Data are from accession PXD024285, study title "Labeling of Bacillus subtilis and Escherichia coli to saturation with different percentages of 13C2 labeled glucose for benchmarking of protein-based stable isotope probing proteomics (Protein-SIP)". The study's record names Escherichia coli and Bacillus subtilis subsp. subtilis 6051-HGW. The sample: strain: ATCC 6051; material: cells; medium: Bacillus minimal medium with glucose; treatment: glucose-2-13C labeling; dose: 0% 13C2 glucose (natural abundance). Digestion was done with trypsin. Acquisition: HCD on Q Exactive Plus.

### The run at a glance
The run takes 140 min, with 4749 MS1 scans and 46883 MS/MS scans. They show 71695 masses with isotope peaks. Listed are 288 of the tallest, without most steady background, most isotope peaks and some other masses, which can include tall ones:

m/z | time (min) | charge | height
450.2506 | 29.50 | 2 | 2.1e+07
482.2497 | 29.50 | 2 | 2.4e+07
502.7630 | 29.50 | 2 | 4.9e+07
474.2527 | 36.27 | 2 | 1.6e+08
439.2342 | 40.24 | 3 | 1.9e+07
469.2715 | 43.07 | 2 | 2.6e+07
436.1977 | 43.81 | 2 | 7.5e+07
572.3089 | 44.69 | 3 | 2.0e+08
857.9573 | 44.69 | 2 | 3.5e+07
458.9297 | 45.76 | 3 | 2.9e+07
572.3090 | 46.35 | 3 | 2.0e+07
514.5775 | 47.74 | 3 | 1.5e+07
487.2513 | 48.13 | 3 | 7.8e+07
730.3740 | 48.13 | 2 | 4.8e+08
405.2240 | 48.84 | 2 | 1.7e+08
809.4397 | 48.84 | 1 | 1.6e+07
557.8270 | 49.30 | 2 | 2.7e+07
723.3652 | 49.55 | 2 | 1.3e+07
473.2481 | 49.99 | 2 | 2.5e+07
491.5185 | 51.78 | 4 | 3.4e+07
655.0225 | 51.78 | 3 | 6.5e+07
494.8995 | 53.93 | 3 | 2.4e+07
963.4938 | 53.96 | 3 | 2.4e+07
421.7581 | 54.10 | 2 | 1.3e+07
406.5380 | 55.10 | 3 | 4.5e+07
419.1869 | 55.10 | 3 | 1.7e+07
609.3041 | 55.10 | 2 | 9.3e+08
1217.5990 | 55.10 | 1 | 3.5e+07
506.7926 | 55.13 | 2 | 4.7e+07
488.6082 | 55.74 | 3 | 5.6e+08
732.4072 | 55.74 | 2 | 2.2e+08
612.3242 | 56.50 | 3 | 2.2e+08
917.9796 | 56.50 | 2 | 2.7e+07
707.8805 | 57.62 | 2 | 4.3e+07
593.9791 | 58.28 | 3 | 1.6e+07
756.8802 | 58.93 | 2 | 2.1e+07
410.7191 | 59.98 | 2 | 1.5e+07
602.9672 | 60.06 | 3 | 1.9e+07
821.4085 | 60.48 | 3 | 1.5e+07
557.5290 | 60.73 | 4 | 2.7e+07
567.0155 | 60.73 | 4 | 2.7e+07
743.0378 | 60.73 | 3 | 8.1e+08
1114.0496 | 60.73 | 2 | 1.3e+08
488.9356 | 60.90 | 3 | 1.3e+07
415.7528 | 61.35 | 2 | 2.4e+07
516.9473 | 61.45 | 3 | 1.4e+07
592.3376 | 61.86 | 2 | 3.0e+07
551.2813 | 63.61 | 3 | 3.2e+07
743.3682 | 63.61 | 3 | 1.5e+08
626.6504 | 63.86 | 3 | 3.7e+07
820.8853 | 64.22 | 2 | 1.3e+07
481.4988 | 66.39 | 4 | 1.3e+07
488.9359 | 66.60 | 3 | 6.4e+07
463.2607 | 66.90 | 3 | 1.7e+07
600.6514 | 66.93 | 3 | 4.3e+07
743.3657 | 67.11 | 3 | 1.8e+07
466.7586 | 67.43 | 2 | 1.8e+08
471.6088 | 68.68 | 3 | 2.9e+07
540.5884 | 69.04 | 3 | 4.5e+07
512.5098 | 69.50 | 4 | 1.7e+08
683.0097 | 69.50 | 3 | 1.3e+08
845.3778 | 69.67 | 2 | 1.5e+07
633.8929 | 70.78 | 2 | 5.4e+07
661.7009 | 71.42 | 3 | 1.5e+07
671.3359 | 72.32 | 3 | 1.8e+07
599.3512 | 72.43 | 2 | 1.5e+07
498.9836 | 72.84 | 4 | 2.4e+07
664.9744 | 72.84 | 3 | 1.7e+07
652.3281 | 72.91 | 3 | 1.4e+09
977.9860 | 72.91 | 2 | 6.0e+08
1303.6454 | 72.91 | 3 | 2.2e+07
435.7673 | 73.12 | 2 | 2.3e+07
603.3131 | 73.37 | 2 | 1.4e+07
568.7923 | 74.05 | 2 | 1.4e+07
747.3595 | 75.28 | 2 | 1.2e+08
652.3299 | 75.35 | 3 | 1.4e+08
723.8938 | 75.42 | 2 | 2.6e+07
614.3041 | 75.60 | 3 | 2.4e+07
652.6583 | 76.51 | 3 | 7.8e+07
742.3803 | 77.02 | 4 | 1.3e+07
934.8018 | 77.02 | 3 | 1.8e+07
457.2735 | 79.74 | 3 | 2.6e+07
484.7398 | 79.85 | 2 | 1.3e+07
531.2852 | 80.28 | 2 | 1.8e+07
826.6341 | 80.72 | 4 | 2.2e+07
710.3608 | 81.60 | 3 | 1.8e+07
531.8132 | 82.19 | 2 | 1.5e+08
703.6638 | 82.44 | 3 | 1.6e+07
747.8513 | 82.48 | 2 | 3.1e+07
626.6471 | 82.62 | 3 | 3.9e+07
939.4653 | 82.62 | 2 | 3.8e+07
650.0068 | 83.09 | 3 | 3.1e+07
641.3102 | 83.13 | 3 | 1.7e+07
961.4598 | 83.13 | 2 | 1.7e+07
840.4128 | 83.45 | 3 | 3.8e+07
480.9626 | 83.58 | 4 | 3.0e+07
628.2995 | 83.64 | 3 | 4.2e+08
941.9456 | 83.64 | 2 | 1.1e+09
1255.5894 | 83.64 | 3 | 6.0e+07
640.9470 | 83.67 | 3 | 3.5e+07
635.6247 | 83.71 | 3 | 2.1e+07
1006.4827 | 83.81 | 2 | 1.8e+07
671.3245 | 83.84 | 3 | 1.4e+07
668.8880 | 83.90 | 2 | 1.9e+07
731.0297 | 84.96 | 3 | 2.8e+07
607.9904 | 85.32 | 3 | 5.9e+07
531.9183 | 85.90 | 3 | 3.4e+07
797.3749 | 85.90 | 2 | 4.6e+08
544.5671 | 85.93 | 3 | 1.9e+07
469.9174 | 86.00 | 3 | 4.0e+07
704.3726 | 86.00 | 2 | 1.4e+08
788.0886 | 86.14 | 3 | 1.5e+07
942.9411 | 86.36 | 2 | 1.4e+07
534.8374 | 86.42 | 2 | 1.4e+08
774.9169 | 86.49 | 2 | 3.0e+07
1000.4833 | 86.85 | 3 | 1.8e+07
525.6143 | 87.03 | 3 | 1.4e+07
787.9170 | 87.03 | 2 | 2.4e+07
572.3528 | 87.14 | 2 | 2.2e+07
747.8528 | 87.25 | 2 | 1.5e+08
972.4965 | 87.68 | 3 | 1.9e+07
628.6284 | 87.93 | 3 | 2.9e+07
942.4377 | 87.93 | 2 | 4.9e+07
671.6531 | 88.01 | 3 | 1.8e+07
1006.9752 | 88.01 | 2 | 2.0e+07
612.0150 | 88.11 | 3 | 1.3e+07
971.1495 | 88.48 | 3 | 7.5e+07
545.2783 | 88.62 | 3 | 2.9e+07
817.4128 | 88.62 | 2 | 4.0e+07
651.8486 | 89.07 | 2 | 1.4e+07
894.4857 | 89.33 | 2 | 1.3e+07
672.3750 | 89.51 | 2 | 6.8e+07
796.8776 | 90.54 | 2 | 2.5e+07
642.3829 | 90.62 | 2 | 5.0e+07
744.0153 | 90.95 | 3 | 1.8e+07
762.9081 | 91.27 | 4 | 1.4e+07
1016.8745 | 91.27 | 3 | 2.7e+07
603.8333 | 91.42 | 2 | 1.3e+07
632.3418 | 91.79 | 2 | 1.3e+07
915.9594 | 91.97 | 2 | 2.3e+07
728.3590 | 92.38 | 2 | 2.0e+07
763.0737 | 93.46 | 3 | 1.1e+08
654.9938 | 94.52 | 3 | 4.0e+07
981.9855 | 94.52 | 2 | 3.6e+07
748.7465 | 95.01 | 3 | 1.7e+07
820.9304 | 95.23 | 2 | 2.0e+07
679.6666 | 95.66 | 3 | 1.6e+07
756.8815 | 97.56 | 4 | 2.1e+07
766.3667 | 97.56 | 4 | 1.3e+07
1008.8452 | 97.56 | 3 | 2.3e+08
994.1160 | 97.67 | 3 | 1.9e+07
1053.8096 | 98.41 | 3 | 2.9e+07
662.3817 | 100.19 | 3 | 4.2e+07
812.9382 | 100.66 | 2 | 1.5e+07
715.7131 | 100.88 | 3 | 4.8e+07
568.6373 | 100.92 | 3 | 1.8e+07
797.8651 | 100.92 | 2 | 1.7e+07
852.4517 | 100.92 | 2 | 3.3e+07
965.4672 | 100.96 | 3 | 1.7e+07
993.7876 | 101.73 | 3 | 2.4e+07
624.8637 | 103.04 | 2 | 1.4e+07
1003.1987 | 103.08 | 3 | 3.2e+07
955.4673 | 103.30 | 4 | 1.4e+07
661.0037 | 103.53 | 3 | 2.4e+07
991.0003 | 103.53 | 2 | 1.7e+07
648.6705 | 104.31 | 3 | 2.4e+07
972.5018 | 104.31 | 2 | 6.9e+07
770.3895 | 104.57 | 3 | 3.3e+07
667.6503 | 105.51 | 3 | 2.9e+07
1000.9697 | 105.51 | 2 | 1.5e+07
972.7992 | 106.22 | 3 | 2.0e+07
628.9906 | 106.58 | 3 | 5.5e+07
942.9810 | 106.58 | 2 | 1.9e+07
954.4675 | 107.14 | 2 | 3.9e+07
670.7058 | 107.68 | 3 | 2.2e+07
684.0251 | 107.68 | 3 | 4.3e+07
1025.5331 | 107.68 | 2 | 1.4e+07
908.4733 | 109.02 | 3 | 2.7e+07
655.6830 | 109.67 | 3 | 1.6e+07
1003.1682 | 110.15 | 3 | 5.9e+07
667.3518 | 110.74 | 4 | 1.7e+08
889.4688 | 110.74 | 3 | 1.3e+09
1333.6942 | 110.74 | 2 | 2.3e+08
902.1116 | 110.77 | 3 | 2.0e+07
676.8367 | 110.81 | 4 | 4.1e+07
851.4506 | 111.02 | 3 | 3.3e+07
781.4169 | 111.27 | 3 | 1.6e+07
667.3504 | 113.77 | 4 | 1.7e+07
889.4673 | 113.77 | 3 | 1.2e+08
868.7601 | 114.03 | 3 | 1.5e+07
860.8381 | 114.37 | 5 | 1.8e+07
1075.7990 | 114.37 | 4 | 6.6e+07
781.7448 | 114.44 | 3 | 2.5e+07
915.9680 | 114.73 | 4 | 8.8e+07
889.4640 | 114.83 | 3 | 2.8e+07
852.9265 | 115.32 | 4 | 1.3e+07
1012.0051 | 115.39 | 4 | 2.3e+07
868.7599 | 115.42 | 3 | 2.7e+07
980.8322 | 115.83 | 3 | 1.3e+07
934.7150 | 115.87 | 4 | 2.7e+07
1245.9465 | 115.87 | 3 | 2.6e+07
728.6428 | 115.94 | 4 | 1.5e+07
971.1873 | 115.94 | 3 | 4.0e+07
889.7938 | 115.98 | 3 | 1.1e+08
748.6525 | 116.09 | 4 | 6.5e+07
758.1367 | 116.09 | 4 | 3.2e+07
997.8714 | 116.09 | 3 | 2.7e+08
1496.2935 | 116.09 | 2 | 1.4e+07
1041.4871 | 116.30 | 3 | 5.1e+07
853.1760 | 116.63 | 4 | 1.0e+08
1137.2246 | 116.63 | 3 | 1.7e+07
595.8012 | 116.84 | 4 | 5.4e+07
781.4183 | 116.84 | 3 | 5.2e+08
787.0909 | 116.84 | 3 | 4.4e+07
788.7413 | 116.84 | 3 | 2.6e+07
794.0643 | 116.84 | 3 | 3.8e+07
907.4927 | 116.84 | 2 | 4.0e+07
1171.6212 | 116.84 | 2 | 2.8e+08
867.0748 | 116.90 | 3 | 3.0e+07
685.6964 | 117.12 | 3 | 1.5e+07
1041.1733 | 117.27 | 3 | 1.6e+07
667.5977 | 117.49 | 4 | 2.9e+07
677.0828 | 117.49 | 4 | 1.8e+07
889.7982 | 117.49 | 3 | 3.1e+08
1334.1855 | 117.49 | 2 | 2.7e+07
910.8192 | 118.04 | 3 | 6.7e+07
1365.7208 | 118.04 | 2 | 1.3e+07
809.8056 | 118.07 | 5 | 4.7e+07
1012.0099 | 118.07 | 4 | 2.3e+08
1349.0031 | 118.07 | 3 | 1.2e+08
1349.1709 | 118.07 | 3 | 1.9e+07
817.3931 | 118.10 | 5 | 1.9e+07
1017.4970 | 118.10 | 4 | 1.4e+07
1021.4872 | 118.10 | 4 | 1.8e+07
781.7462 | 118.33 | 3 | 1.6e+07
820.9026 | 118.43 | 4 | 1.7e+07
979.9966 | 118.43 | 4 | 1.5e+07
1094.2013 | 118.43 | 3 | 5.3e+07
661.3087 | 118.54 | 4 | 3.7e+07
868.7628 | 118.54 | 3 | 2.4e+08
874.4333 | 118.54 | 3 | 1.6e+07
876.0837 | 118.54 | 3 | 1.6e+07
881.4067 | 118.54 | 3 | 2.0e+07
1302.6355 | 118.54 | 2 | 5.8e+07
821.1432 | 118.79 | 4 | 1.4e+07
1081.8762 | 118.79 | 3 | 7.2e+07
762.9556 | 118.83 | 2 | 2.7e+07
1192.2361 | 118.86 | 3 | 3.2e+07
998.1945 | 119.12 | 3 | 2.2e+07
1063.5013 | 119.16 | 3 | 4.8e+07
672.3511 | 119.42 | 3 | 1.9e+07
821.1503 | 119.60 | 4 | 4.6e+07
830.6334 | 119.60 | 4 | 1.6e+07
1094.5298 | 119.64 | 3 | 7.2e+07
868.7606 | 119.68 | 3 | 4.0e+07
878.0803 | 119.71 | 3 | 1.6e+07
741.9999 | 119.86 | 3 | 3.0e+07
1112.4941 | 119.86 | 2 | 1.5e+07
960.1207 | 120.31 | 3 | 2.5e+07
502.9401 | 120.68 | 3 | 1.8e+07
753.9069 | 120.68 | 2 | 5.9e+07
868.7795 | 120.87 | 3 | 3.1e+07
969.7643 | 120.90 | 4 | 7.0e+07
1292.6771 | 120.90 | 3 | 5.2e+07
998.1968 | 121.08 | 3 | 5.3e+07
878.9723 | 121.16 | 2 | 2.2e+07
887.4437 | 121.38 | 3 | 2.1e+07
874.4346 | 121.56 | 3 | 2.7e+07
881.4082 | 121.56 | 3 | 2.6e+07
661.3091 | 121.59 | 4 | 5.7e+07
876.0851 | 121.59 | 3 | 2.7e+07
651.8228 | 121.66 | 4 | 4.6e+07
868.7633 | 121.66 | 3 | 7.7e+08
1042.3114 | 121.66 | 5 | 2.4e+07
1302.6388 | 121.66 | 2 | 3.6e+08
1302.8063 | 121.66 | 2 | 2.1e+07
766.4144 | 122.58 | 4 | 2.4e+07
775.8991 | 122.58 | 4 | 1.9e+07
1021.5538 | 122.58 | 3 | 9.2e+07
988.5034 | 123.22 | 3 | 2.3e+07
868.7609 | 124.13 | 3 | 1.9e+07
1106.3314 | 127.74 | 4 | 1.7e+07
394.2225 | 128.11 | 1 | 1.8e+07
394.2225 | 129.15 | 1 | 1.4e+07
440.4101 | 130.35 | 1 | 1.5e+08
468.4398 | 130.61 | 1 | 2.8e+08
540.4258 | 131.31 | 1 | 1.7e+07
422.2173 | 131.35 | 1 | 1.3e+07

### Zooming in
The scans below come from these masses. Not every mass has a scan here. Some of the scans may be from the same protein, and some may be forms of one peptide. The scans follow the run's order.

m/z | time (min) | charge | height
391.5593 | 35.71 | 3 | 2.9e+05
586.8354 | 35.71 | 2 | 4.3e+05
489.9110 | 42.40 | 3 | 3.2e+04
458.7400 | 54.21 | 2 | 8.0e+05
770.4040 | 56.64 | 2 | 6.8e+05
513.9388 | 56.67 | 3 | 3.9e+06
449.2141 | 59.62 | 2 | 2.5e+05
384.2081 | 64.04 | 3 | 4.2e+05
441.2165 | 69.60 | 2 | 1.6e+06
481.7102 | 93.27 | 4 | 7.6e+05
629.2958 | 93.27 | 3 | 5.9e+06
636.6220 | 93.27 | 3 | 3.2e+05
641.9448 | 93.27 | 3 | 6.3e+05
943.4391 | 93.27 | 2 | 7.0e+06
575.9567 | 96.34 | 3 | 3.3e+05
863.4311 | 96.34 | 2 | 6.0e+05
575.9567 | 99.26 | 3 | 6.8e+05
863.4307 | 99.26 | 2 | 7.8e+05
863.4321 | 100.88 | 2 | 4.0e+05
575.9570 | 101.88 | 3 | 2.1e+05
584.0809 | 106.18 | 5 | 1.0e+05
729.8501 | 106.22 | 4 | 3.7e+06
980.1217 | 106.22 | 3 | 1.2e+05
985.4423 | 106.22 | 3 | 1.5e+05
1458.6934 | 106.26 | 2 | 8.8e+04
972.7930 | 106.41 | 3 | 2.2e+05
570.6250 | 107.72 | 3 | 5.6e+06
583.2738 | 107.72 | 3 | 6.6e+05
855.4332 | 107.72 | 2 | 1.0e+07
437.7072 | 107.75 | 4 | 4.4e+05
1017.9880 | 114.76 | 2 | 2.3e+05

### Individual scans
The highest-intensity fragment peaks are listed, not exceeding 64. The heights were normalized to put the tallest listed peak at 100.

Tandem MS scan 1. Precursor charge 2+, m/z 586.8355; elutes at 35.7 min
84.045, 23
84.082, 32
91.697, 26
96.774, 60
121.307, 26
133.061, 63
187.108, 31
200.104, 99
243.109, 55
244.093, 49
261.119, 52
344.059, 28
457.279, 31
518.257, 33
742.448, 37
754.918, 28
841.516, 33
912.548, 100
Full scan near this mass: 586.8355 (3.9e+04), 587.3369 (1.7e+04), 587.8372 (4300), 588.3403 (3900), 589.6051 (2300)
Peak assignments: {"y1+ +N": 133.061, "y2+ +Q": 261.119, "y5+ +SVA": 518.257, "b4+": 457.279, "b7+ +VVS": 742.448, "b8+ +V": 841.516, "b9+ +A": 912.548, "y2-H2O+": 243.109, "y2-NH3+": 244.093, "VS internal": 187.108, "AQ internal": 200.104, "Imm-E-H2O": 84.045, "Imm-K-NH3": 84.082}
Candidate peptides:
- KKEAVVSVAQN: secure
Source protein: Ketol-acid reductoisomerase (NADP(+)) (ilvC, P37253)

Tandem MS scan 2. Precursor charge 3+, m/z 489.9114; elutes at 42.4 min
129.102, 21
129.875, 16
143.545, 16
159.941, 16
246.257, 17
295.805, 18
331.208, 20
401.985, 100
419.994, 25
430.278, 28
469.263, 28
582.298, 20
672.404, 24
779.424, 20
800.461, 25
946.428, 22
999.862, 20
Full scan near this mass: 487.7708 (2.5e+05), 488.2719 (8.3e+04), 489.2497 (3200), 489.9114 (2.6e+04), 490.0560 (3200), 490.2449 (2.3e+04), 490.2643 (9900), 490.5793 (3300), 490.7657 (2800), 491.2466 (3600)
Peak assignments: {"y3+ +VGR": 331.208, "y4+ +V": 430.278, "y6+ +IE": 672.404, "y7+ +Q": 800.461, "y8++ +H": 469.263, "y10-NH3++": 582.298}
Candidate peptides:
- ASENEHQIEVVGR: probable
Source protein: Ketol-acid reductoisomerase (NADP(+)) (ilvC, P37253)

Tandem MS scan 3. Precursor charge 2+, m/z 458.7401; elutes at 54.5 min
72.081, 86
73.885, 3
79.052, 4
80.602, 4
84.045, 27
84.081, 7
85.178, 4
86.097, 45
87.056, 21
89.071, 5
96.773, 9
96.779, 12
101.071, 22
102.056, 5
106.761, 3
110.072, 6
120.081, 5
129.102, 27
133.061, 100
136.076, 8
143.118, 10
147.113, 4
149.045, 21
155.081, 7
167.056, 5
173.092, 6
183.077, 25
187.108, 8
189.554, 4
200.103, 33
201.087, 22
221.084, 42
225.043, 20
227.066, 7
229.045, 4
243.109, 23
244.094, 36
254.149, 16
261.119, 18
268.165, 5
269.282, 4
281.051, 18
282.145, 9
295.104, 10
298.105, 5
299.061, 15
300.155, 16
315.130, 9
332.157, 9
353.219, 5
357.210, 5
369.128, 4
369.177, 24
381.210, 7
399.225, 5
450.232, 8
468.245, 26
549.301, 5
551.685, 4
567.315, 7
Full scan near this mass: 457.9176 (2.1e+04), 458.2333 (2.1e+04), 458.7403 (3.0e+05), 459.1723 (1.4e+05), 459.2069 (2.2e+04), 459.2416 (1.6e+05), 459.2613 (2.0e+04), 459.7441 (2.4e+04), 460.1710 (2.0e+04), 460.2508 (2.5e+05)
Relative to scan 1, the neutral mass is about 256.19 Da lighter. Recurring here: that scan's y1+ and y2+. Moved by the same mass: scan 1's b4+ to 201.087 (b2+ here).
Peak assignments: {"y1+ +N": 133.061, "y2+ +Q": 261.119, "y3+ +A": 332.157, "b2+ +EA": 201.087, "b3+ +V": 300.155, "b4+ +V": 399.225, "y2-H2O+": 243.109, "y2-NH3+": 244.094, "y3-NH3+": 315.130, "b2-H2O+": 183.077, "b3-H2O+": 282.145, "b4-H2O+": 381.210, "b5-H2O+": 468.245, "b6-H2O+": 567.315, "a1+": 102.056, "a2+": 173.092, "prec-NH3++": 450.232, "VS internal": 187.108, "AQ internal": 200.103, "Imm-V": 72.081, "Imm-E-H2O": 84.045, "Imm-N": 87.056, "Imm-Q": 101.071}
Candidate peptides:
- EAVVSVAQN: secure
Source protein: Ketol-acid reductoisomerase (NADP(+)) (ilvC, P37253)

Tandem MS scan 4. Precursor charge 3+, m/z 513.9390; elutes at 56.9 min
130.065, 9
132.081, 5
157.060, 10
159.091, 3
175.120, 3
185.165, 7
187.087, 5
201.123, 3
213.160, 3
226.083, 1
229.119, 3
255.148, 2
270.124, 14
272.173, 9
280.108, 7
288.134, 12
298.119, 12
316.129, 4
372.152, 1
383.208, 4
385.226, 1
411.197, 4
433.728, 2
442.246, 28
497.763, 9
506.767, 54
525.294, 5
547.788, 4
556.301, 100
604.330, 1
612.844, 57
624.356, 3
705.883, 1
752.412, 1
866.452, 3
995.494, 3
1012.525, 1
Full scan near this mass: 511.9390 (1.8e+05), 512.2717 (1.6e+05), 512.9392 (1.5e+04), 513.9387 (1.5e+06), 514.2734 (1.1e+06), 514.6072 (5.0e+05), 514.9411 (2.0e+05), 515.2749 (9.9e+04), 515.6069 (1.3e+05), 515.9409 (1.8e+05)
Peak assignments: {"y1+ +R": 175.120, "y2+ +P": 272.173, "y6++": 385.226, "y7++ +N": 442.246, "y8+ +E": 1012.525, "y8++": 506.767, "y9++ +V": 556.301, "y10++ +I": 612.844, "y11++ +W": 705.883, "b2+ +EW": 316.129, "y2-NH3+": 255.148, "y4-NH3+": 525.294, "y5-NH3+": 624.356, "y6-NH3+": 752.412, "y7-NH3+": 866.452, "y7-NH3++": 433.728, "y8-NH3+": 995.494, "y8-H2O++": 497.763, "y9-NH3++": 547.788, "y10-NH3++": 604.330, "b2-H2O+": 298.119, "a2+": 288.134, "IV-CO internal": 185.165, "VE-CO internal": 201.123, "IV internal": 213.160, "VE internal": 229.119, "ENQ internal": 372.152, "Imm-W": 159.091}
Candidate peptides:
- EWIVENQVNRPR: secure
Source protein: Ketol-acid reductoisomerase (NADP(+)) (ilvC, P37253)

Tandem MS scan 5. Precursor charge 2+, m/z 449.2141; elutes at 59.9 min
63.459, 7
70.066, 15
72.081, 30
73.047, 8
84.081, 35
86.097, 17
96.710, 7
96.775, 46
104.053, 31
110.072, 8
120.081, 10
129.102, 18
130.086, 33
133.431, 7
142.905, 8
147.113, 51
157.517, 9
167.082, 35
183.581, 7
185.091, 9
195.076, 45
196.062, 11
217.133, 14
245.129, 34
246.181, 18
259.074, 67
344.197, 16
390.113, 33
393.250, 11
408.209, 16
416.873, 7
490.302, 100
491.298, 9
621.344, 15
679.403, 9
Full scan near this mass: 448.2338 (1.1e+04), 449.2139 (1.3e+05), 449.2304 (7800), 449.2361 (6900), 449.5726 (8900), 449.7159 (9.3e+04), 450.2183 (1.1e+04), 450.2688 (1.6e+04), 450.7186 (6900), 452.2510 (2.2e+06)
Peak assignments: {"y1+ +K": 147.113, "y2+ +V": 246.181, "y3+ +F": 393.250, "y4+ +P": 490.302, "y5+ +M": 621.344, "y1-H2O+": 129.102, "y1-NH3+": 130.086, "b2-H2O+": 259.074, "b3-H2O+": 390.113, "PF-CO internal": 217.133, "PF internal": 245.129, "PFV internal": 344.197, "Imm-P": 70.066, "Imm-V": 72.081, "Imm-K-NH3": 84.081, "Imm-M": 104.053, "Imm-F": 120.081}
Candidate peptides:
- EM[Oxidation]MPFVK: secure
Source protein: Ketol-acid reductoisomerase (NADP(+)) (ilvC, P37253)

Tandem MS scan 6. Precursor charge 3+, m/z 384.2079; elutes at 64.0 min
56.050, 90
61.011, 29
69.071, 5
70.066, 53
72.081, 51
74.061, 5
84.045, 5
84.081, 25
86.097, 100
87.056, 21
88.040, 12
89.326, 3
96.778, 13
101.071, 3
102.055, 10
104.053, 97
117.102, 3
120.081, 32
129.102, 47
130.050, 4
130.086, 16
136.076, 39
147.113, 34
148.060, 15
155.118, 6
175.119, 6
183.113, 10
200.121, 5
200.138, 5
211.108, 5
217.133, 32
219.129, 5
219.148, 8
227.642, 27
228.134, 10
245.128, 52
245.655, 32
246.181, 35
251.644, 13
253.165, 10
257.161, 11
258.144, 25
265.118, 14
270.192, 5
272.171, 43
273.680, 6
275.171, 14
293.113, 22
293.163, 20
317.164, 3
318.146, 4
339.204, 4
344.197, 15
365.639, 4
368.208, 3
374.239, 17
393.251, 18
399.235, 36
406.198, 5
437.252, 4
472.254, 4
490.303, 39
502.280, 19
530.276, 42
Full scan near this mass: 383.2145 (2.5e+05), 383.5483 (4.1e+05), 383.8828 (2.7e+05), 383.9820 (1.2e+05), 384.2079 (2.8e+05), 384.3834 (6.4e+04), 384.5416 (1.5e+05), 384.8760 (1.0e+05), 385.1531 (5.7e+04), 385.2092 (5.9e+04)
Relative to scan 5, the neutral mass is about 253.19 Da heavier. Shared peaks include scan 5's y1+, y2+, y3+ and y4+.
Peak assignments: {"y1+ +K": 147.113, "y1++": 74.061, "y2+ +V": 246.181, "y3+ +F": 393.251, "y4+ +P": 490.303, "y4++": 245.655, "b2+ +LR": 270.192, "b3+ +E": 399.235, "b3++": 200.121, "b4+ +M": 530.276, "y1-H2O+": 129.102, "y1-NH3+": 130.086, "b2-NH3+": 253.165, "a4+": 502.280, "PF-CO internal": 217.133, "PF internal": 245.128, "PFV internal": 344.197, "Imm-P": 70.066, "Imm-V": 72.081, "Imm-E-H2O": 84.045, "Imm-K-NH3": 84.081, "Imm-L/I": 86.097, "Imm-E": 102.055, "Imm-M": 104.053, "Imm-F": 120.081}
Candidate peptides:
- LREMMPFVK: secure
Source protein: Ketol-acid reductoisomerase (NADP(+)) (ilvC, P37253)

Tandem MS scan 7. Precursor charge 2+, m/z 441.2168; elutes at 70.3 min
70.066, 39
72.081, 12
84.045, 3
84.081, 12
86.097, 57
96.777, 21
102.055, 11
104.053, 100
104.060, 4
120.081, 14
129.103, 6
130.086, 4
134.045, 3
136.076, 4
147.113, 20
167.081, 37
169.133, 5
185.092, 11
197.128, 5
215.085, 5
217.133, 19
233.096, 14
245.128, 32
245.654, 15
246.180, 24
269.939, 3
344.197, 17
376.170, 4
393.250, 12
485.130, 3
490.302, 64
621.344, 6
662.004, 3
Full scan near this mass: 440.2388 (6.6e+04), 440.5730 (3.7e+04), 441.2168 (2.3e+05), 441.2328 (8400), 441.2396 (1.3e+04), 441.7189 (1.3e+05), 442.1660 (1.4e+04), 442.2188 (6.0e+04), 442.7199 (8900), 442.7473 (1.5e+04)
Relative to scan 5, the neutral mass is about 15.99 Da lighter. The peaks in common include that scan's y1+, y2+, y3+, y4+ and y5+.
Peak assignments: {"y1+ +K": 147.113, "y2+ +V": 246.180, "y3+ +F": 393.250, "y4+ +P": 490.302, "y4++": 245.654, "y5+ +M": 621.344, "y1-H2O+": 129.103, "y1-NH3+": 130.086, "a1+": 102.055, "a2+": 233.096, "PF-CO internal": 217.133, "PF internal": 245.128, "PFV internal": 344.197, "MPF internal": 376.170, "Imm-P": 70.066, "Imm-V": 72.081, "Imm-E-H2O": 84.045, "Imm-K-NH3": 84.081, "Imm-M": 104.053, "Imm-F": 120.081}
Candidate peptides:
- EMMPFVK: secure
Source protein: Ketol-acid reductoisomerase (NADP(+)) (ilvC, P37253)

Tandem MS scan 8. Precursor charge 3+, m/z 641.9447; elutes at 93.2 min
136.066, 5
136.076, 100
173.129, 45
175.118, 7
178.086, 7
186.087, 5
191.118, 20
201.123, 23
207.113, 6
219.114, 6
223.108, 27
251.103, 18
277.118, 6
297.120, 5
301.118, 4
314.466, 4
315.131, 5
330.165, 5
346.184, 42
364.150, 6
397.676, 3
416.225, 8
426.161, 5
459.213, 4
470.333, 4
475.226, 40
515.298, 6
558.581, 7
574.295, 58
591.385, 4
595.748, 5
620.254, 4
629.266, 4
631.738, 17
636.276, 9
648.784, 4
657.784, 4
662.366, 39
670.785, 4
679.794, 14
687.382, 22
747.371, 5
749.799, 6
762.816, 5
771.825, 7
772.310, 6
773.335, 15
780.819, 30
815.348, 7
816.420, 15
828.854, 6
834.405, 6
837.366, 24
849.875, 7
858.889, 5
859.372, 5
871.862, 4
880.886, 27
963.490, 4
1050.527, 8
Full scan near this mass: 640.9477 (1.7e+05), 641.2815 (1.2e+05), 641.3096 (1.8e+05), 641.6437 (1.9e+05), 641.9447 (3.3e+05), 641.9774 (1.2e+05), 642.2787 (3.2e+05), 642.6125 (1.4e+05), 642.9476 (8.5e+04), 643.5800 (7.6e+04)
Peak assignments: {"y1+ +R": 175.118, "y4+ +SGP": 416.225, "y5+ +V": 515.298, "y6+ +F": 662.366, "y7+ +D[Cation:Ca]": 815.348, "y11++": 629.266, "y12++ +T": 679.794, "y14++ +SD": 780.819, "y15++ +I": 837.366, "y15+++": 558.581, "y16++ +S": 880.886, "b2+ +YS": 251.103, "y11-H2O++": 620.254, "y12-H2O++": 670.785, "y14-H2O++": 771.825, "y14-NH3++": 772.310, "y15-NH3++": 828.854, "y16-H2O++": 871.862, "a2+": 223.108, "prec-NH3+++": 636.276, "SI-CO internal": 173.129, "SI internal": 201.123, "Imm-Y": 136.076}
Candidate peptides:
- YSISDTAQWGDFVSGPR, carrying a calcium ion in place of two protons (+37.947 Da) at an undetermined site: probable
Source protein: Ketol-acid reductoisomerase (NADP(+)) (ilvC, P37253)

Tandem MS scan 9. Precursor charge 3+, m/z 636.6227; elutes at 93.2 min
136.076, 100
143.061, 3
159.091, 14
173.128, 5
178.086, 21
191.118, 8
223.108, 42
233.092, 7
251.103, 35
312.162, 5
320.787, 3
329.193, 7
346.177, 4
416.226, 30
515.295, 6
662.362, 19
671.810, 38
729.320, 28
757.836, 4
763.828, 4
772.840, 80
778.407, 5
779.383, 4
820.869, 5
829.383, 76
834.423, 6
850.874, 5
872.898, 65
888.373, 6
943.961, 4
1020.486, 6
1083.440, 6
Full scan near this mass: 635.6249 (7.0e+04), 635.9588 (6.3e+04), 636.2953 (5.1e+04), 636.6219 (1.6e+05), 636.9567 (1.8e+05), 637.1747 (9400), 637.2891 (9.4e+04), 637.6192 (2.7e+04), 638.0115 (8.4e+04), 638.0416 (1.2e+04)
Compared with scan 8, the neutral mass is about 15.97 Da lighter. Recurring here: scan 8's b2+, y4+, y5+ and y6+. Moved by the same mass, divided by the ion's charge: that scan's y14++ to 772.840, y15++ to 829.383, y16++ to 872.898.
Peak assignments: {"y3+ +GPR": 329.193, "y4+ +S": 416.226, "y5+ +V": 515.295, "y6+ +F": 662.362, "y9+ +WGD": 1020.486, "y13++": 729.320, "y14++ +S": 772.840, "y15++ +I": 829.383, "y16++ +S": 872.898, "b2+ +YS": 251.103, "b8+": 888.373, "y15-NH3++": 820.869, "b2-H2O+": 233.092, "b3-H2O+": 346.177, "a2+": 223.108, "Imm-Y": 136.076, "Imm-W": 159.091}
Candidate peptides:
- YSISDTAQWGDFVSGPR + a sodium ion in place of a proton (+21.982 Da) (site open): probable
Source protein: Ketol-acid reductoisomerase (NADP(+)) (ilvC, P37253)

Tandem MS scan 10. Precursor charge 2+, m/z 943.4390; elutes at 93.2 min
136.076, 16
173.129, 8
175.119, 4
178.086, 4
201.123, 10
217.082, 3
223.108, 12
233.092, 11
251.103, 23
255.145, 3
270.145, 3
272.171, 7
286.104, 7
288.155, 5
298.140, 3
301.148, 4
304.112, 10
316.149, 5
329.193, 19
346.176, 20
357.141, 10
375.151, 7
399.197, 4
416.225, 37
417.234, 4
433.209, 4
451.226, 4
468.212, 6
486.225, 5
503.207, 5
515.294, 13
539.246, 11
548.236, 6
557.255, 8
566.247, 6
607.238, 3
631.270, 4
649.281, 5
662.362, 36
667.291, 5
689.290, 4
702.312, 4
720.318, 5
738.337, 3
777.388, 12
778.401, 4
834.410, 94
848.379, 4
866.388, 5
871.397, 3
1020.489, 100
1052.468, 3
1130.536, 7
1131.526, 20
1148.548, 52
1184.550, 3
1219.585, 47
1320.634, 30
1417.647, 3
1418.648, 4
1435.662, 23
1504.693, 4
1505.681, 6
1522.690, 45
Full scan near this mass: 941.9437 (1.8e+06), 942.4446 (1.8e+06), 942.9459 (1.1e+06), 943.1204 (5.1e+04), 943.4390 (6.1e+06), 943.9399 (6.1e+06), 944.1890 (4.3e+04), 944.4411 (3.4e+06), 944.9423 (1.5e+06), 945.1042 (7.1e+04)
Against scan 9, this peptide measures about 21.98 Da lighter. Shared peaks include scan 9's b2+, y3+, y4+, y5+, y6+ and y9+. Moved by the same mass: scan 9's b8+ to 866.388.
Peak assignments: {"y1+ +R": 175.119, "y2+ +P": 272.171, "y3+ +G": 329.193, "y4+ +S": 416.225, "y5+ +V": 515.294, "y6+ +F": 662.362, "y7+ +D": 777.388, "y8+ +G": 834.410, "y9+ +W": 1020.489, "y10+ +Q": 1148.548, "y11+ +A": 1219.585, "y12+ +T": 1320.634, "y13+ +D": 1435.662, "y14+ +S": 1522.690, "b2+ +YS": 251.103, "b5+ +ISD": 566.247, "b6+ +T": 667.291, "b7+ +A": 738.337, "b8+ +Q": 866.388, "b9+ +W": 1052.468, "y2-NH3+": 255.145, "y4-NH3+": 399.197, "y10-H2O+": 1130.536, "y10-NH3+": 1131.526, "y13-H2O+": 1417.647, "y14-H2O+": 1504.693, "b2-H2O+": 233.092, "b3-H2O+": 346.176, "b4-H2O+": 433.209, "b5-H2O+": 548.236, "b6-H2O+": 649.281, "b7-H2O+": 720.318, "b8-H2O+": 848.379, "a2+": 223.108, "SI-CO internal": 173.129, "SI internal": 201.123, "DT internal": 217.082, "SIS-H2O internal": 270.145, "SDT-H2O internal": 286.104, "SIS internal": 288.155, "ISD-H2O internal": 298.140, "TAQ internal": 301.148, "SDT internal": 304.112, "ISD internal": 316.149, "SDTA internal": 375.151, "Imm-Y": 136.076, "y13-H2O+ M+1": 1418.648}
Candidate peptides:
- YSISDTAQWGDFVSGPR: secure
Source protein: Ketol-acid reductoisomerase (NADP(+)) (ilvC, P37253)

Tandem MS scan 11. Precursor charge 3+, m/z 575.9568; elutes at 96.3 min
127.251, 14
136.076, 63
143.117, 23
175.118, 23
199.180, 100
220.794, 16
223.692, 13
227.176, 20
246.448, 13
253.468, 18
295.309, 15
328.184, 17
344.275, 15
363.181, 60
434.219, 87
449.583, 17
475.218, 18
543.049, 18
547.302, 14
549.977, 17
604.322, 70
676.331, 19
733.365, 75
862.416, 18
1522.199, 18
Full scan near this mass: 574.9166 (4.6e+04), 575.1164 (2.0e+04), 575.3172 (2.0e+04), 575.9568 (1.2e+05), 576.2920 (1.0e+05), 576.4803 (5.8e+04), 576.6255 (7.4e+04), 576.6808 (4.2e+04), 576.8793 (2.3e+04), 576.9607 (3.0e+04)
Peak assignments: {"y1+ +R": 175.118, "y3+ +GM": 363.181, "y4+ +A": 434.219, "y5+ +L": 547.302, "y6+ +G": 604.322, "y7+ +E": 733.365, "y8+ +E": 862.416, "b2+ +LI": 227.176, "a2+": 199.180, "IVD internal": 328.184, "Imm-Y": 136.076}
Candidate peptides:
- LIVDLM[Oxidation]YEEGLAGMR: secure
Source protein: Ketol-acid reductoisomerase (NADP(+)) (ilvC, P37253)

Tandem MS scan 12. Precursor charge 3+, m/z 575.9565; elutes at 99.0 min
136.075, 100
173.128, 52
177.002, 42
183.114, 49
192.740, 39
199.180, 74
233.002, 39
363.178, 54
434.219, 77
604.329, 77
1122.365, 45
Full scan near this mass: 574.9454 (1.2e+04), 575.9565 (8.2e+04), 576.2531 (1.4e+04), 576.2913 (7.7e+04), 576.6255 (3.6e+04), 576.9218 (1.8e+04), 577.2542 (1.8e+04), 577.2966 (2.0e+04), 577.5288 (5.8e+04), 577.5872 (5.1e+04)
The same precursor as scan 11, but 3 min later. Recurring here: scan 11's y3+, y4+ and y6+.
Peak assignments: {"y3+ +GMR": 363.178, "y4+ +A": 434.219, "y6+ +GL": 604.329, "a2+": 199.180, "Imm-Y": 136.075}
Candidate peptides:
- LIVDLM[Oxidation]YEEGLAGMR: uncertain
Source protein: Ketol-acid reductoisomerase (NADP(+)) (ilvC, P37253), if the peptide is right

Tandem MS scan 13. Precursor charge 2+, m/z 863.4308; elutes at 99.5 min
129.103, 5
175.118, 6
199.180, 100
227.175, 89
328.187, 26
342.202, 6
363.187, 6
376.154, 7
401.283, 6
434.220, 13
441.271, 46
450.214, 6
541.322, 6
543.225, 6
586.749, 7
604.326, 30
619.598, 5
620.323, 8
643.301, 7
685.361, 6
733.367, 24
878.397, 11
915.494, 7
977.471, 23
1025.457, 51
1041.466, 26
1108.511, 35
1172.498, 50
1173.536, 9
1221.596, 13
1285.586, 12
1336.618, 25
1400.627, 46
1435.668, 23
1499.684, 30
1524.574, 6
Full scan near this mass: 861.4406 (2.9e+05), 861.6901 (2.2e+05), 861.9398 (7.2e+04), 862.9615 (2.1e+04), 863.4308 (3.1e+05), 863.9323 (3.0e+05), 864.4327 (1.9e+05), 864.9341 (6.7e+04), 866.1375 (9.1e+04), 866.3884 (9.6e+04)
The same neutral mass as scan 11, at another charge, but 3 min later. Recurring here: that scan's b2+, y1+, y3+, y4+, y6+ and y7+.
Peak assignments: {"y1+ +R": 175.118, "y3+ +GM": 363.187, "y4+ +A": 434.220, "y6+ +GL": 604.326, "y7+ +E": 733.367, "y9+ +YE": 1025.457, "y10+ +M[Oxidation]": 1172.498, "y10++": 586.749, "y11+ +L": 1285.586, "y11++": 643.301, "y12+ +D": 1400.627, "y13+ +V": 1499.684, "b2+ +LI": 227.175, "b4+ +VD": 441.271, "y10-CH4SO+": 1108.511, "y11-CH4SO+": 1221.596, "y12-CH4SO+": 1336.618, "a2+": 199.180, "IVD internal": 328.187, "DLM[Oxidation] internal": 376.154}
Candidate peptides:
- LIVDLM[Oxidation]YEEGLAGMR: secure
Source protein: Ketol-acid reductoisomerase (NADP(+)) (ilvC, P37253)

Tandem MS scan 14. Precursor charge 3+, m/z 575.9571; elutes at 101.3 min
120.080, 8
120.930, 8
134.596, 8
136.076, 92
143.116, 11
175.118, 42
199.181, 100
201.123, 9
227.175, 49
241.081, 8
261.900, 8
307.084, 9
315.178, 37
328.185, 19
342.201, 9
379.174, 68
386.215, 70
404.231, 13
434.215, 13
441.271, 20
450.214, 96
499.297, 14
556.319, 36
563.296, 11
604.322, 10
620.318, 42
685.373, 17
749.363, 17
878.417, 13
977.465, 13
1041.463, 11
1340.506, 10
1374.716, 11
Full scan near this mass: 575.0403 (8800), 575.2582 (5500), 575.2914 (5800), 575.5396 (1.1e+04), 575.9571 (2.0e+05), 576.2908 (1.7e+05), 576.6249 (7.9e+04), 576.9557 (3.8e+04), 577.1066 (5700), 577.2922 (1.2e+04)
The same neutral mass as scan 13, in a different charge state, but 2 min later. A modification may sit on another residue here, which would move the fragments between the two sites. Shared peaks include that scan's b2+, b4+ and y1+.
Peak assignments: {"y1+ +R": 175.118, "y3+ +GM[Oxidation]": 379.174, "y4+ +A": 450.214, "y5+ +L": 563.296, "y6+ +G": 620.318, "y7+ +E": 749.363, "y8+ +E": 878.417, "y9+ +Y": 1041.463, "b2+ +LI": 227.175, "b4+ +VD": 441.271, "y3-CH4SO+": 315.178, "y4-CH4SO+": 386.215, "y5-CH4SO+": 499.297, "y6-CH4SO+": 556.319, "y9-CH4SO+": 977.465, "a2+": 199.181, "IVD internal": 328.185, "Imm-Y": 136.076}
Candidate peptides:
- LIVDLMYEEGLAGM[Oxidation]R: secure
Source protein: Ketol-acid reductoisomerase (NADP(+)) (ilvC, P37253)

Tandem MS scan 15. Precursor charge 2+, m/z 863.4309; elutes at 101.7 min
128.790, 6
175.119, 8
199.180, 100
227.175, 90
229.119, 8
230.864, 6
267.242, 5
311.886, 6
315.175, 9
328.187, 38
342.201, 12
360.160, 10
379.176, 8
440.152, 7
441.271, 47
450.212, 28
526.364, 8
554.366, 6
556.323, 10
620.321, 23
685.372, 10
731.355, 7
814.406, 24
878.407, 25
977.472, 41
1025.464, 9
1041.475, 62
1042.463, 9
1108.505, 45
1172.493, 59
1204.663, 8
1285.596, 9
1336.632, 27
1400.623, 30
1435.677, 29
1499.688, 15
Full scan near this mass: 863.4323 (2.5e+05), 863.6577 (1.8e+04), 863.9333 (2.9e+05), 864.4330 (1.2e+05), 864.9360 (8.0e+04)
The same precursor as scan 13, but 2 min later. A modification may sit on another residue here, which would move the fragments between the two sites. The peaks in common include scan 13's b2+, b4+, y1+, y10+, y11+, y12+ and y13+.
Peak assignments: {"y1+ +R": 175.119, "y3+ +GM[Oxidation]": 379.176, "y4+ +A": 450.212, "y6+ +GL": 620.321, "y8+ +EE": 878.407, "y9+ +Y": 1041.475, "y10+ +M": 1172.493, "y11+ +L": 1285.596, "y12+ +D": 1400.623, "y13+ +V": 1499.688, "b2+ +LI": 227.175, "b4+ +VD": 441.271, "y3-CH4SO+": 315.175, "y6-CH4SO+": 556.323, "y7-H2O+": 731.355, "y8-CH4SO+": 814.406, "y9-CH4SO+": 977.472, "y10-CH4SO+": 1108.505, "a2+": 199.180, "DL internal": 229.119, "IVD internal": 328.187, "DLM internal": 360.160}
Candidate peptides:
- LIVDLMYEEGLAGM[Oxidation]R: secure
Source protein: Ketol-acid reductoisomerase (NADP(+)) (ilvC, P37253)

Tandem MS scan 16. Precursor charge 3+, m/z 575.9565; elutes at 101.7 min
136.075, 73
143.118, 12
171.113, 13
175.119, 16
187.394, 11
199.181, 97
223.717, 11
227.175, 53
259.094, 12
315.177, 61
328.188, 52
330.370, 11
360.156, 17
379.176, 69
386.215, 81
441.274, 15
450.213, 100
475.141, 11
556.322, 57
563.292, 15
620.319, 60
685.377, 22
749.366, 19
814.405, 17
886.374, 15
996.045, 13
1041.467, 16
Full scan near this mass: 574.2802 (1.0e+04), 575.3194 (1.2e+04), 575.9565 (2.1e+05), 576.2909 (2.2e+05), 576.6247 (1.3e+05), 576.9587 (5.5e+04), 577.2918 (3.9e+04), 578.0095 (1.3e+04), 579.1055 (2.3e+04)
The same neutral mass as scan 15, in a different charge state and at about the same time. Recurring here: scan 15's b2+, b4+, y1+, y3+, y4+, y6+ and y9+.
Peak assignments: {"y1+ +R": 175.119, "y3+ +GM[Oxidation]": 379.176, "y4+ +A": 450.213, "y5+ +L": 563.292, "y6+ +G": 620.319, "y7+ +E": 749.366, "y9+ +YE": 1041.467, "b2+ +LI": 227.175, "b4+ +VD": 441.274, "y3-CH4SO+": 315.177, "y4-CH4SO+": 386.215, "y6-CH4SO+": 556.322, "y8-CH4SO+": 814.405, "a2+": 199.181, "GL-CO internal": 143.118, "GL internal": 171.113, "EE internal": 259.094, "IVD internal": 328.188, "DLM internal": 360.156, "Imm-Y": 136.075}
Candidate peptides:
- LIVDLMYEEGLAGM[Oxidation]R: secure
Source protein: Ketol-acid reductoisomerase (NADP(+)) (ilvC, P37253)

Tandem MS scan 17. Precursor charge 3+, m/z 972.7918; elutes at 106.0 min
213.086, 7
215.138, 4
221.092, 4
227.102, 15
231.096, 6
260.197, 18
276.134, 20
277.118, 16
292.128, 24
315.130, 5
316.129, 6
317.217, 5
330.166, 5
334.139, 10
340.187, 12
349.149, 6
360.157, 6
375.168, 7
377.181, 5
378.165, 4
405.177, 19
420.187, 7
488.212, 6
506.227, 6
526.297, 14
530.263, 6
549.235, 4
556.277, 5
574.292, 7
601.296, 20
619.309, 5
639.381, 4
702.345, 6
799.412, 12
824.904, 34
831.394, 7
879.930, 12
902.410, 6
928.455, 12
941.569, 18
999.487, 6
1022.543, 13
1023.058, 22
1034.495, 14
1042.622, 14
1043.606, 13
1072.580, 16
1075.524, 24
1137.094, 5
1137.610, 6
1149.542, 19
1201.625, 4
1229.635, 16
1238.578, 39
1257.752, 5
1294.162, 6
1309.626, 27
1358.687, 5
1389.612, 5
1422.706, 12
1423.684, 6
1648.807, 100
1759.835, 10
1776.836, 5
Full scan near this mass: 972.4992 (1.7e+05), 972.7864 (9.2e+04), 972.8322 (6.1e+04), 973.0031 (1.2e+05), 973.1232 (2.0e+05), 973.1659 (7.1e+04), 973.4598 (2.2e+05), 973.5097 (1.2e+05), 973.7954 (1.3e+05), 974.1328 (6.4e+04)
Peak assignments: {"y2+ +LK": 260.197, "y4+ +HE": 526.297, "y5+ +L": 639.381, "y6+ +C[Carbamidomethyl]": 799.412, "y7+ +E": 928.455, "y8+ +F": 1075.524, "y9+ +Y": 1238.578, "y10+ +A": 1309.626, "y11+ +L": 1422.706, "y13+ +PE": 1648.807, "y13++": 824.904, "y17++": 1034.495, "y19++ +TE": 1149.542, "b3+ +AGF": 276.134, "b4+ +E": 405.177, "b5+ +T": 506.227, "b6+ +L": 619.309, "y14-NH3+": 1759.835, "y14-H2O++": 879.930, "b5-H2O+": 488.212, "b6-H2O+": 601.296, "b7-H2O+": 702.345, "b8-H2O+": 831.394, "a4+": 377.181, "ET-H2O internal": 213.086, "TL internal": 215.138, "GY internal": 221.092, "PE internal": 227.102, "ET internal": 231.096, "FE internal": 277.118, "YQ internal": 292.128, "GFE-H2O internal": 316.129, "GFE internal": 334.139, "PEL internal": 340.187, "GYQ internal": 349.149, "FET-H2O internal": 360.157, "FET internal": 378.165, "AGYQ internal": 420.187}
Candidate peptides:
- AGFETLTEAGYQPELAYFEC[Carbamidomethyl]LHELK: probable
Source protein: Ketol-acid reductoisomerase (NADP(+)) (ilvC, P37253)

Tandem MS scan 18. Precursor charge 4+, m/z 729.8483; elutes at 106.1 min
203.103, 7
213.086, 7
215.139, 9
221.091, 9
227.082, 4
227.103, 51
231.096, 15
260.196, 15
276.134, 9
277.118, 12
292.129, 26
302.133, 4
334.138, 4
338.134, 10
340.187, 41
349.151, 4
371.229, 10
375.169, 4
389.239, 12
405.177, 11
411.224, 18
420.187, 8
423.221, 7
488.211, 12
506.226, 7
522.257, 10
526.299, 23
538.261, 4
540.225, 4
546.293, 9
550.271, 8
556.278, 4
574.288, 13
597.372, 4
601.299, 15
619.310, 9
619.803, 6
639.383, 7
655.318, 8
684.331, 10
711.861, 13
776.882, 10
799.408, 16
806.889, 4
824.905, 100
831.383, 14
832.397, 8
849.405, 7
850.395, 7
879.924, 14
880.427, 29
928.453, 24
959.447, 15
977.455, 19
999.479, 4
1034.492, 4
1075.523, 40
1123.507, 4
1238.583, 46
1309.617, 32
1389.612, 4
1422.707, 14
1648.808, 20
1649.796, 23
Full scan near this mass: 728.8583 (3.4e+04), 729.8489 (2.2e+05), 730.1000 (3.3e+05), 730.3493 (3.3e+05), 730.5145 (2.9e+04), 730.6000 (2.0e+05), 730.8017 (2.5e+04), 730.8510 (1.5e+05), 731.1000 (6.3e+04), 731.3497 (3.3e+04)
Same neutral mass as scan 17, at another charge and at about the same time. Shared peaks include that scan's y7+, y8+, y9+, y10+, y11+, y13+, y13++ and y17++.
Peak assignments: {"y2+ +LK": 260.196, "y3+ +E": 389.239, "y4+ +H": 526.299, "y5+ +L": 639.383, "y6+ +C[Carbamidomethyl]": 799.408, "y7+ +E": 928.453, "y8+ +F": 1075.523, "y8++": 538.261, "y9+ +Y": 1238.583, "y9++": 619.803, "y10+ +A": 1309.617, "y10++": 655.318, "y11+ +L": 1422.707, "y11++": 711.861, "y13+ +PE": 1648.808, "y13++": 824.905, "y13+++": 550.271, "y17++": 1034.492, "b3+ +AGF": 276.134, "b4+ +E": 405.177, "b5+ +T": 506.226, "b6+ +L": 619.310, "b8+ +TE": 849.405, "b10+ +AG": 977.455, "y3-H2O+": 371.229, "y14-H2O++": 879.924, "y14-NH3++": 880.427, "b5-H2O+": 488.211, "b6-H2O+": 601.299, "b8-H2O+": 831.383, "b10-H2O+": 959.447, "ET-CO internal": 203.103, "ET-H2O internal": 213.086, "TL internal": 215.139, "GY internal": 221.091, "PE internal": 227.103, "ET internal": 231.096, "FE internal": 277.118, "YQ internal": 292.129, "TEA internal": 302.133, "GFE internal": 334.138, "PEL internal": 340.187, "GYQ internal": 349.151, "PELA internal": 411.224, "AGYQ internal": 420.187, "EC[Carbamidomethyl]LH internal": 540.225, "PELAY internal": 574.288}
Candidate peptides:
- AGFETLTEAGYQPELAYFEC[Carbamidomethyl]LHELK: secure
Source protein: Ketol-acid reductoisomerase (NADP(+)) (ilvC, P37253)

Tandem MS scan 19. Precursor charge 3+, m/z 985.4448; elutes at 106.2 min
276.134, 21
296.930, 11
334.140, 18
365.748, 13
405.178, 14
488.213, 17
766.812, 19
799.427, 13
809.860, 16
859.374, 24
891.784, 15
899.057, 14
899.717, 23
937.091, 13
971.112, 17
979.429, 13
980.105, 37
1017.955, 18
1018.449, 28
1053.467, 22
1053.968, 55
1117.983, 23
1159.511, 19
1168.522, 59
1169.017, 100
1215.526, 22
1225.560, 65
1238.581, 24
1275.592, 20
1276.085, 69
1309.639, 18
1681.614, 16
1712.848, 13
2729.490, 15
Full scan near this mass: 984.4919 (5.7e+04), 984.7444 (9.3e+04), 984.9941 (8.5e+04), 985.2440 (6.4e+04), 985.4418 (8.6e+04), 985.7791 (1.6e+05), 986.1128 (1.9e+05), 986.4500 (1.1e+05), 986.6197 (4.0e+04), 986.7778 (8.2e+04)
Peak assignments: {"y6+": 799.427, "y9+ +YFE": 1238.581, "y10+ +A": 1309.639, "y16++": 1017.955, "y17++ +A": 1053.467, "y18++ +E": 1117.983, "y19++ +T": 1168.522, "y21++ +TL": 1275.592, "b3+ +AGF": 276.134, "b4+ +E": 405.178, "y19-H2O++": 1159.511, "b5-H2O+": 488.213, "prec-H2O+++": 979.429, "GFE internal": 334.140, "y16++ M+1": 1018.449, "y19++ M+1": 1169.017}
Candidate peptides:
- AGFETLTEAGYQPELAYFEC[Carbamidomethyl]LHELK with a calcium ion in place of two protons (+37.947 Da); the site is not settled: uncertain
Source protein: Ketol-acid reductoisomerase (NADP(+)) (ilvC, P37253), if the peptide is right

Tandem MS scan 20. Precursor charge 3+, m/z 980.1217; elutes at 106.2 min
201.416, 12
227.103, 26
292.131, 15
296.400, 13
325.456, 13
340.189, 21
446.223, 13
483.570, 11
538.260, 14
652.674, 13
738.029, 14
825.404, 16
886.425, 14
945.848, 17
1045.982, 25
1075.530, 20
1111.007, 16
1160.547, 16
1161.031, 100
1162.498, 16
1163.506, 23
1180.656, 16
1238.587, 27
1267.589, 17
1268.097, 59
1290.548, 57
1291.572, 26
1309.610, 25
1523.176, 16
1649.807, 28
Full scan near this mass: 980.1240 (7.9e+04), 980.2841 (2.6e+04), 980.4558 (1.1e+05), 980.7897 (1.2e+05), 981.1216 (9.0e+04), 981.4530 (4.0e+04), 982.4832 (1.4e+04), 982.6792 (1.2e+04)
Peak assignments: {"y8+": 1075.530, "y8++": 538.260, "y9+ +Y": 1238.587, "y10+ +A": 1309.610, "y19++": 1160.547, "y21++ +TL": 1267.589, "b11+": 1162.498, "b12+ +Q": 1290.548, "b11+ M+1": 1163.506}
Candidate peptides:
- AGFETLTEAGYQPELAYFEC[Carbamidomethyl]LHELK with a sodium ion in place of a proton (+21.982 Da); the site is not settled: uncertain
Source protein: Ketol-acid reductoisomerase (NADP(+)) (ilvC, P37253), if the peptide is right

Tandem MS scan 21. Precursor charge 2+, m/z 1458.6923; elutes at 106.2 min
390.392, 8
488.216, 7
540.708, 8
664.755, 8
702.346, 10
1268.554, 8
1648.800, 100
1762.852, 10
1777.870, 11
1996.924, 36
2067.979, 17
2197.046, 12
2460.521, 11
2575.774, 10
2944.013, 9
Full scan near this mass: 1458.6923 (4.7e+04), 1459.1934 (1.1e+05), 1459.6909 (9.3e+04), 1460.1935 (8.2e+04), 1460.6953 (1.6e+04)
Peak assignments: {"y13+": 1648.800, "y16+ +GYQ": 1996.924, "y17+ +A": 2067.979, "y18+ +E": 2197.046, "b5-H2O+": 488.216, "b7-H2O+": 702.346}
Candidate peptides:
- AGFETLTEAGYQPELAYFEC[Carbamidomethyl]LHELK: uncertain
Source protein: Ketol-acid reductoisomerase (NADP(+)) (ilvC, P37253), if the peptide is right

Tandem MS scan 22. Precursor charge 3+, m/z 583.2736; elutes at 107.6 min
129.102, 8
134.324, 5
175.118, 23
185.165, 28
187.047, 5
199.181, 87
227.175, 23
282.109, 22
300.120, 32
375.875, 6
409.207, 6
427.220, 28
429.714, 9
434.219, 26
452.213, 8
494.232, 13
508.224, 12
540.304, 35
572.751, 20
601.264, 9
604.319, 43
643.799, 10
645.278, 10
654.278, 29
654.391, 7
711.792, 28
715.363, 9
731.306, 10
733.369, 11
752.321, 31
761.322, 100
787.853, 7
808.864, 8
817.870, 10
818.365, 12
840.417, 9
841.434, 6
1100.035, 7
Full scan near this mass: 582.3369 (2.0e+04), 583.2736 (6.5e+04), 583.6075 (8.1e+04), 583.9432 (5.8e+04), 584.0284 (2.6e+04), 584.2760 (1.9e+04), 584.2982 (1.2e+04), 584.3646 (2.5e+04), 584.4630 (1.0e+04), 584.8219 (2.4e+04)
Against scan 11, the neutral mass is about 21.95 Da heavier. Shared peaks include that scan's b2+, y1+, y4+, y6+ and y7+.
Peak assignments: {"y1+ +R": 175.118, "y4+ +AGM": 434.219, "y6+ +GL": 604.319, "y7+ +E": 733.369, "y11++": 654.278, "y12++ +D": 711.792, "y13++ +V": 761.322, "y14++ +I": 817.870, "b2+ +LI": 227.175, "y7-H2O+": 715.363, "y11-H2O++": 645.278, "y13-H2O++": 752.321, "y14-H2O++": 808.864, "a2+": 199.181, "y14++ M+1": 818.365}
Candidate peptides:
- LIVDLMYEEGLAGMR + a calcium ion in place of two protons (+37.947 Da) (site open): probable
Source protein: Ketol-acid reductoisomerase (NADP(+)) (ilvC, P37253)

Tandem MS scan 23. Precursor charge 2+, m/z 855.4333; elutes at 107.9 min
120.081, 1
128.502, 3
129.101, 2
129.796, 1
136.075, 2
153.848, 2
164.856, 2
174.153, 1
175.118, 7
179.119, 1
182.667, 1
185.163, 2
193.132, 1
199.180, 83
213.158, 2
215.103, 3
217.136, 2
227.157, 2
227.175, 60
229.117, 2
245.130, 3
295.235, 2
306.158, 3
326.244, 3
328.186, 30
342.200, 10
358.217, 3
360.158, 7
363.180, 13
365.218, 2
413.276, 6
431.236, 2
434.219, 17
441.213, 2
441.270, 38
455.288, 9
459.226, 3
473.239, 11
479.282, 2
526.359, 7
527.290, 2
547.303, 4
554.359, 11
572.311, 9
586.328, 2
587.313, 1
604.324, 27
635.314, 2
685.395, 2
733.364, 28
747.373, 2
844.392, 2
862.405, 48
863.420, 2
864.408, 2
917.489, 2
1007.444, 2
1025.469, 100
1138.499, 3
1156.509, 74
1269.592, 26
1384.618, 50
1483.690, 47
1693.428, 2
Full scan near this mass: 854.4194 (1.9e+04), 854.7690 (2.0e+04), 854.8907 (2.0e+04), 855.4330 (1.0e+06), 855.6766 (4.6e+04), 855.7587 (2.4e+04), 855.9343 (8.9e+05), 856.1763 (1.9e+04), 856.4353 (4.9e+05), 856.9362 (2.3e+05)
Against scan 13, the neutral mass is about 15.99 Da lighter. The peaks in common include scan 13's b2+, b4+, y1+, y3+, y4+, y6+, y7+ and y9+. Shifted by that mass: scan 13's y10+ to 1156.509, y11+ to 1269.592, y12+ to 1384.618, y13+ to 1483.690.
Peak assignments: {"y1+ +R": 175.118, "y2+ +M": 306.158, "y3+ +G": 363.180, "y4+ +A": 434.219, "y5+ +L": 547.303, "y6+ +G": 604.324, "y7+ +E": 733.364, "y8+ +E": 862.405, "y9+ +Y": 1025.469, "y10+ +M": 1156.509, "y11+ +L": 1269.592, "y12+ +D": 1384.618, "y13+ +V": 1483.690, "b2+ +LI": 227.175, "b3+ +V": 326.244, "b4+ +D": 441.270, "b5+ +L": 554.359, "b6+ +M": 685.395, "y8-H2O+": 844.392, "y10-H2O+": 1138.499, "a2+": 199.180, "a4+": 413.276, "a5+": 526.359, "IV-CO internal": 185.163, "IV internal": 213.158, "VD internal": 215.103, "LM-CO internal": 217.136, "DL internal": 229.117, "LM internal": 245.130, "IVD internal": 328.186, "DLM internal": 360.158, "VDLM internal": 459.226, "Imm-Y": 136.075}
Candidate peptides:
- LIVDLMYEEGLAGMR: secure
Source protein: Ketol-acid reductoisomerase (NADP(+)) (ilvC, P37253)

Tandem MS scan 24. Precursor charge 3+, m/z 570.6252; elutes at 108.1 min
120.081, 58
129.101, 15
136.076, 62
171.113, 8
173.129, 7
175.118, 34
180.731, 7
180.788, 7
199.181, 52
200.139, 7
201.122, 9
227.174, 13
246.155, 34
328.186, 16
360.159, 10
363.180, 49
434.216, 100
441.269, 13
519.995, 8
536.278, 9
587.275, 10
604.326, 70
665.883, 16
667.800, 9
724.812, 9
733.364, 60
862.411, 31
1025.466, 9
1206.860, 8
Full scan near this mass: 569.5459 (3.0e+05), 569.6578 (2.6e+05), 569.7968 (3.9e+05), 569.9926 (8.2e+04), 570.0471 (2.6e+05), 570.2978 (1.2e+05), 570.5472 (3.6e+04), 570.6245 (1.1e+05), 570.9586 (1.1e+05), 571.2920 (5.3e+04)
The same neutral mass as scan 23, at another charge and at about the same time. Recurring here: scan 23's b4+, y1+, y3+, y4+, y6+, y7+, y8+ and y9+.
Peak assignments: {"y1+ +R": 175.118, "y3+ +GM": 363.180, "y4+ +A": 434.216, "y6+ +GL": 604.326, "y7+ +E": 733.364, "y8+ +E": 862.411, "y9+ +Y": 1025.466, "b2+ +LI": 227.174, "b4+ +VD": 441.269, "a2+": 199.181, "GL internal": 171.113, "IVD internal": 328.186, "DLM internal": 360.159, "Imm-Y": 136.076}
Candidate peptides:
- LIVDLMYEEGLAGMR: secure
Source protein: Ketol-acid reductoisomerase (NADP(+)) (ilvC, P37253)

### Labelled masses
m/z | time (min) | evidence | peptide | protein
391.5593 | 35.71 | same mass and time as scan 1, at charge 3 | KKEAVVSVAQN | ilvC
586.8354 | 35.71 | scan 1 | KKEAVVSVAQN | ilvC
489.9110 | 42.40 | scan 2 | ASENEHQIEVVGR | ilvC
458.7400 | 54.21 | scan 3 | EAVVSVAQN | ilvC
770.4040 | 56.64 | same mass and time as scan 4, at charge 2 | EWIVENQVNRPR | ilvC
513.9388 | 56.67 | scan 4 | EWIVENQVNRPR | ilvC
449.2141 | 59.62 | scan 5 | EM[Oxidation]MPFVK | ilvC
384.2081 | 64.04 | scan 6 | LREMMPFVK | ilvC
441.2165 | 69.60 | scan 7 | EMMPFVK | ilvC
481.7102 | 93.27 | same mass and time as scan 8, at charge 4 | YSISDTAQWGDFVSGPR + a calcium ion in place of two protons (+37.947 Da) (site open) | ilvC
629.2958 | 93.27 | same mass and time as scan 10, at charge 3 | YSISDTAQWGDFVSGPR | ilvC
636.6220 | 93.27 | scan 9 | YSISDTAQWGDFVSGPR, carrying a sodium ion in place of a proton (+21.982 Da) at an undetermined site | ilvC
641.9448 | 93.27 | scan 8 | YSISDTAQWGDFVSGPR with a calcium ion in place of two protons (+37.947 Da); the site is not settled | ilvC
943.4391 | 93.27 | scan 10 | YSISDTAQWGDFVSGPR | ilvC
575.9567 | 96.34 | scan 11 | LIVDLM[Oxidation]YEEGLAGMR | ilvC
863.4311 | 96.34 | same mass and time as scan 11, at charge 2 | LIVDLM[Oxidation]YEEGLAGMR | ilvC
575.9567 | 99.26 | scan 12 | LIVDLM[Oxidation]YEEGLAGMR (uncertain) | ilvC, if the peptide is right
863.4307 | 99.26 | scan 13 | LIVDLM[Oxidation]YEEGLAGMR | ilvC
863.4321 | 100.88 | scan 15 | LIVDLMYEEGLAGM[Oxidation]R | ilvC
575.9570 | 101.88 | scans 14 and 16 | LIVDLMYEEGLAGM[Oxidation]R | ilvC
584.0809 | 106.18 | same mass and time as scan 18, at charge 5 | AGFETLTEAGYQPELAYFEC[Carbamidomethyl]LHELK | ilvC
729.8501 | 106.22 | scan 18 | AGFETLTEAGYQPELAYFEC[Carbamidomethyl]LHELK | ilvC
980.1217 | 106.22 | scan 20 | AGFETLTEAGYQPELAYFEC[Carbamidomethyl]LHELK with a sodium ion in place of a proton (+21.982 Da); the site is not settled (only a guess) | ilvC, if the peptide is right
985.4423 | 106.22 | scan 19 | AGFETLTEAGYQPELAYFEC[Carbamidomethyl]LHELK plus a calcium ion in place of two protons (+37.947 Da), site not determined (only a guess) | ilvC, if the peptide is right
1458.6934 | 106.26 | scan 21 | AGFETLTEAGYQPELAYFEC[Carbamidomethyl]LHELK (uncertain) | ilvC, if the peptide is right
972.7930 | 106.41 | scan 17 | AGFETLTEAGYQPELAYFEC[Carbamidomethyl]LHELK | ilvC
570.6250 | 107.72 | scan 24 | LIVDLMYEEGLAGMR | ilvC
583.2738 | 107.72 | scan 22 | LIVDLMYEEGLAGMR with a calcium ion in place of two protons (+37.947 Da); the site is not settled | ilvC
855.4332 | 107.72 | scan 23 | LIVDLMYEEGLAGMR | ilvC
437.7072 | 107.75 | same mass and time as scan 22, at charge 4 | LIVDLMYEEGLAGMR, carrying a calcium ion in place of two protons (+37.947 Da) at an undetermined site | ilvC
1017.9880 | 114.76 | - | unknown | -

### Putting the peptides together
- Scans 1, 2, 3, 4, 5, 6, 7, 8, 9, 10, 11, 13, 14, 15, 16, 17, 18, 22, 23 and 24: 9 peptides of Ketol-acid reductoisomerase (NADP(+)) (ilvC, P37253). These scans cover residues 208-264, 289-300, 306-318, 320-328 and 332-342 of its 342 residues. Scans 12, 19, 20 and 21 may belong here too.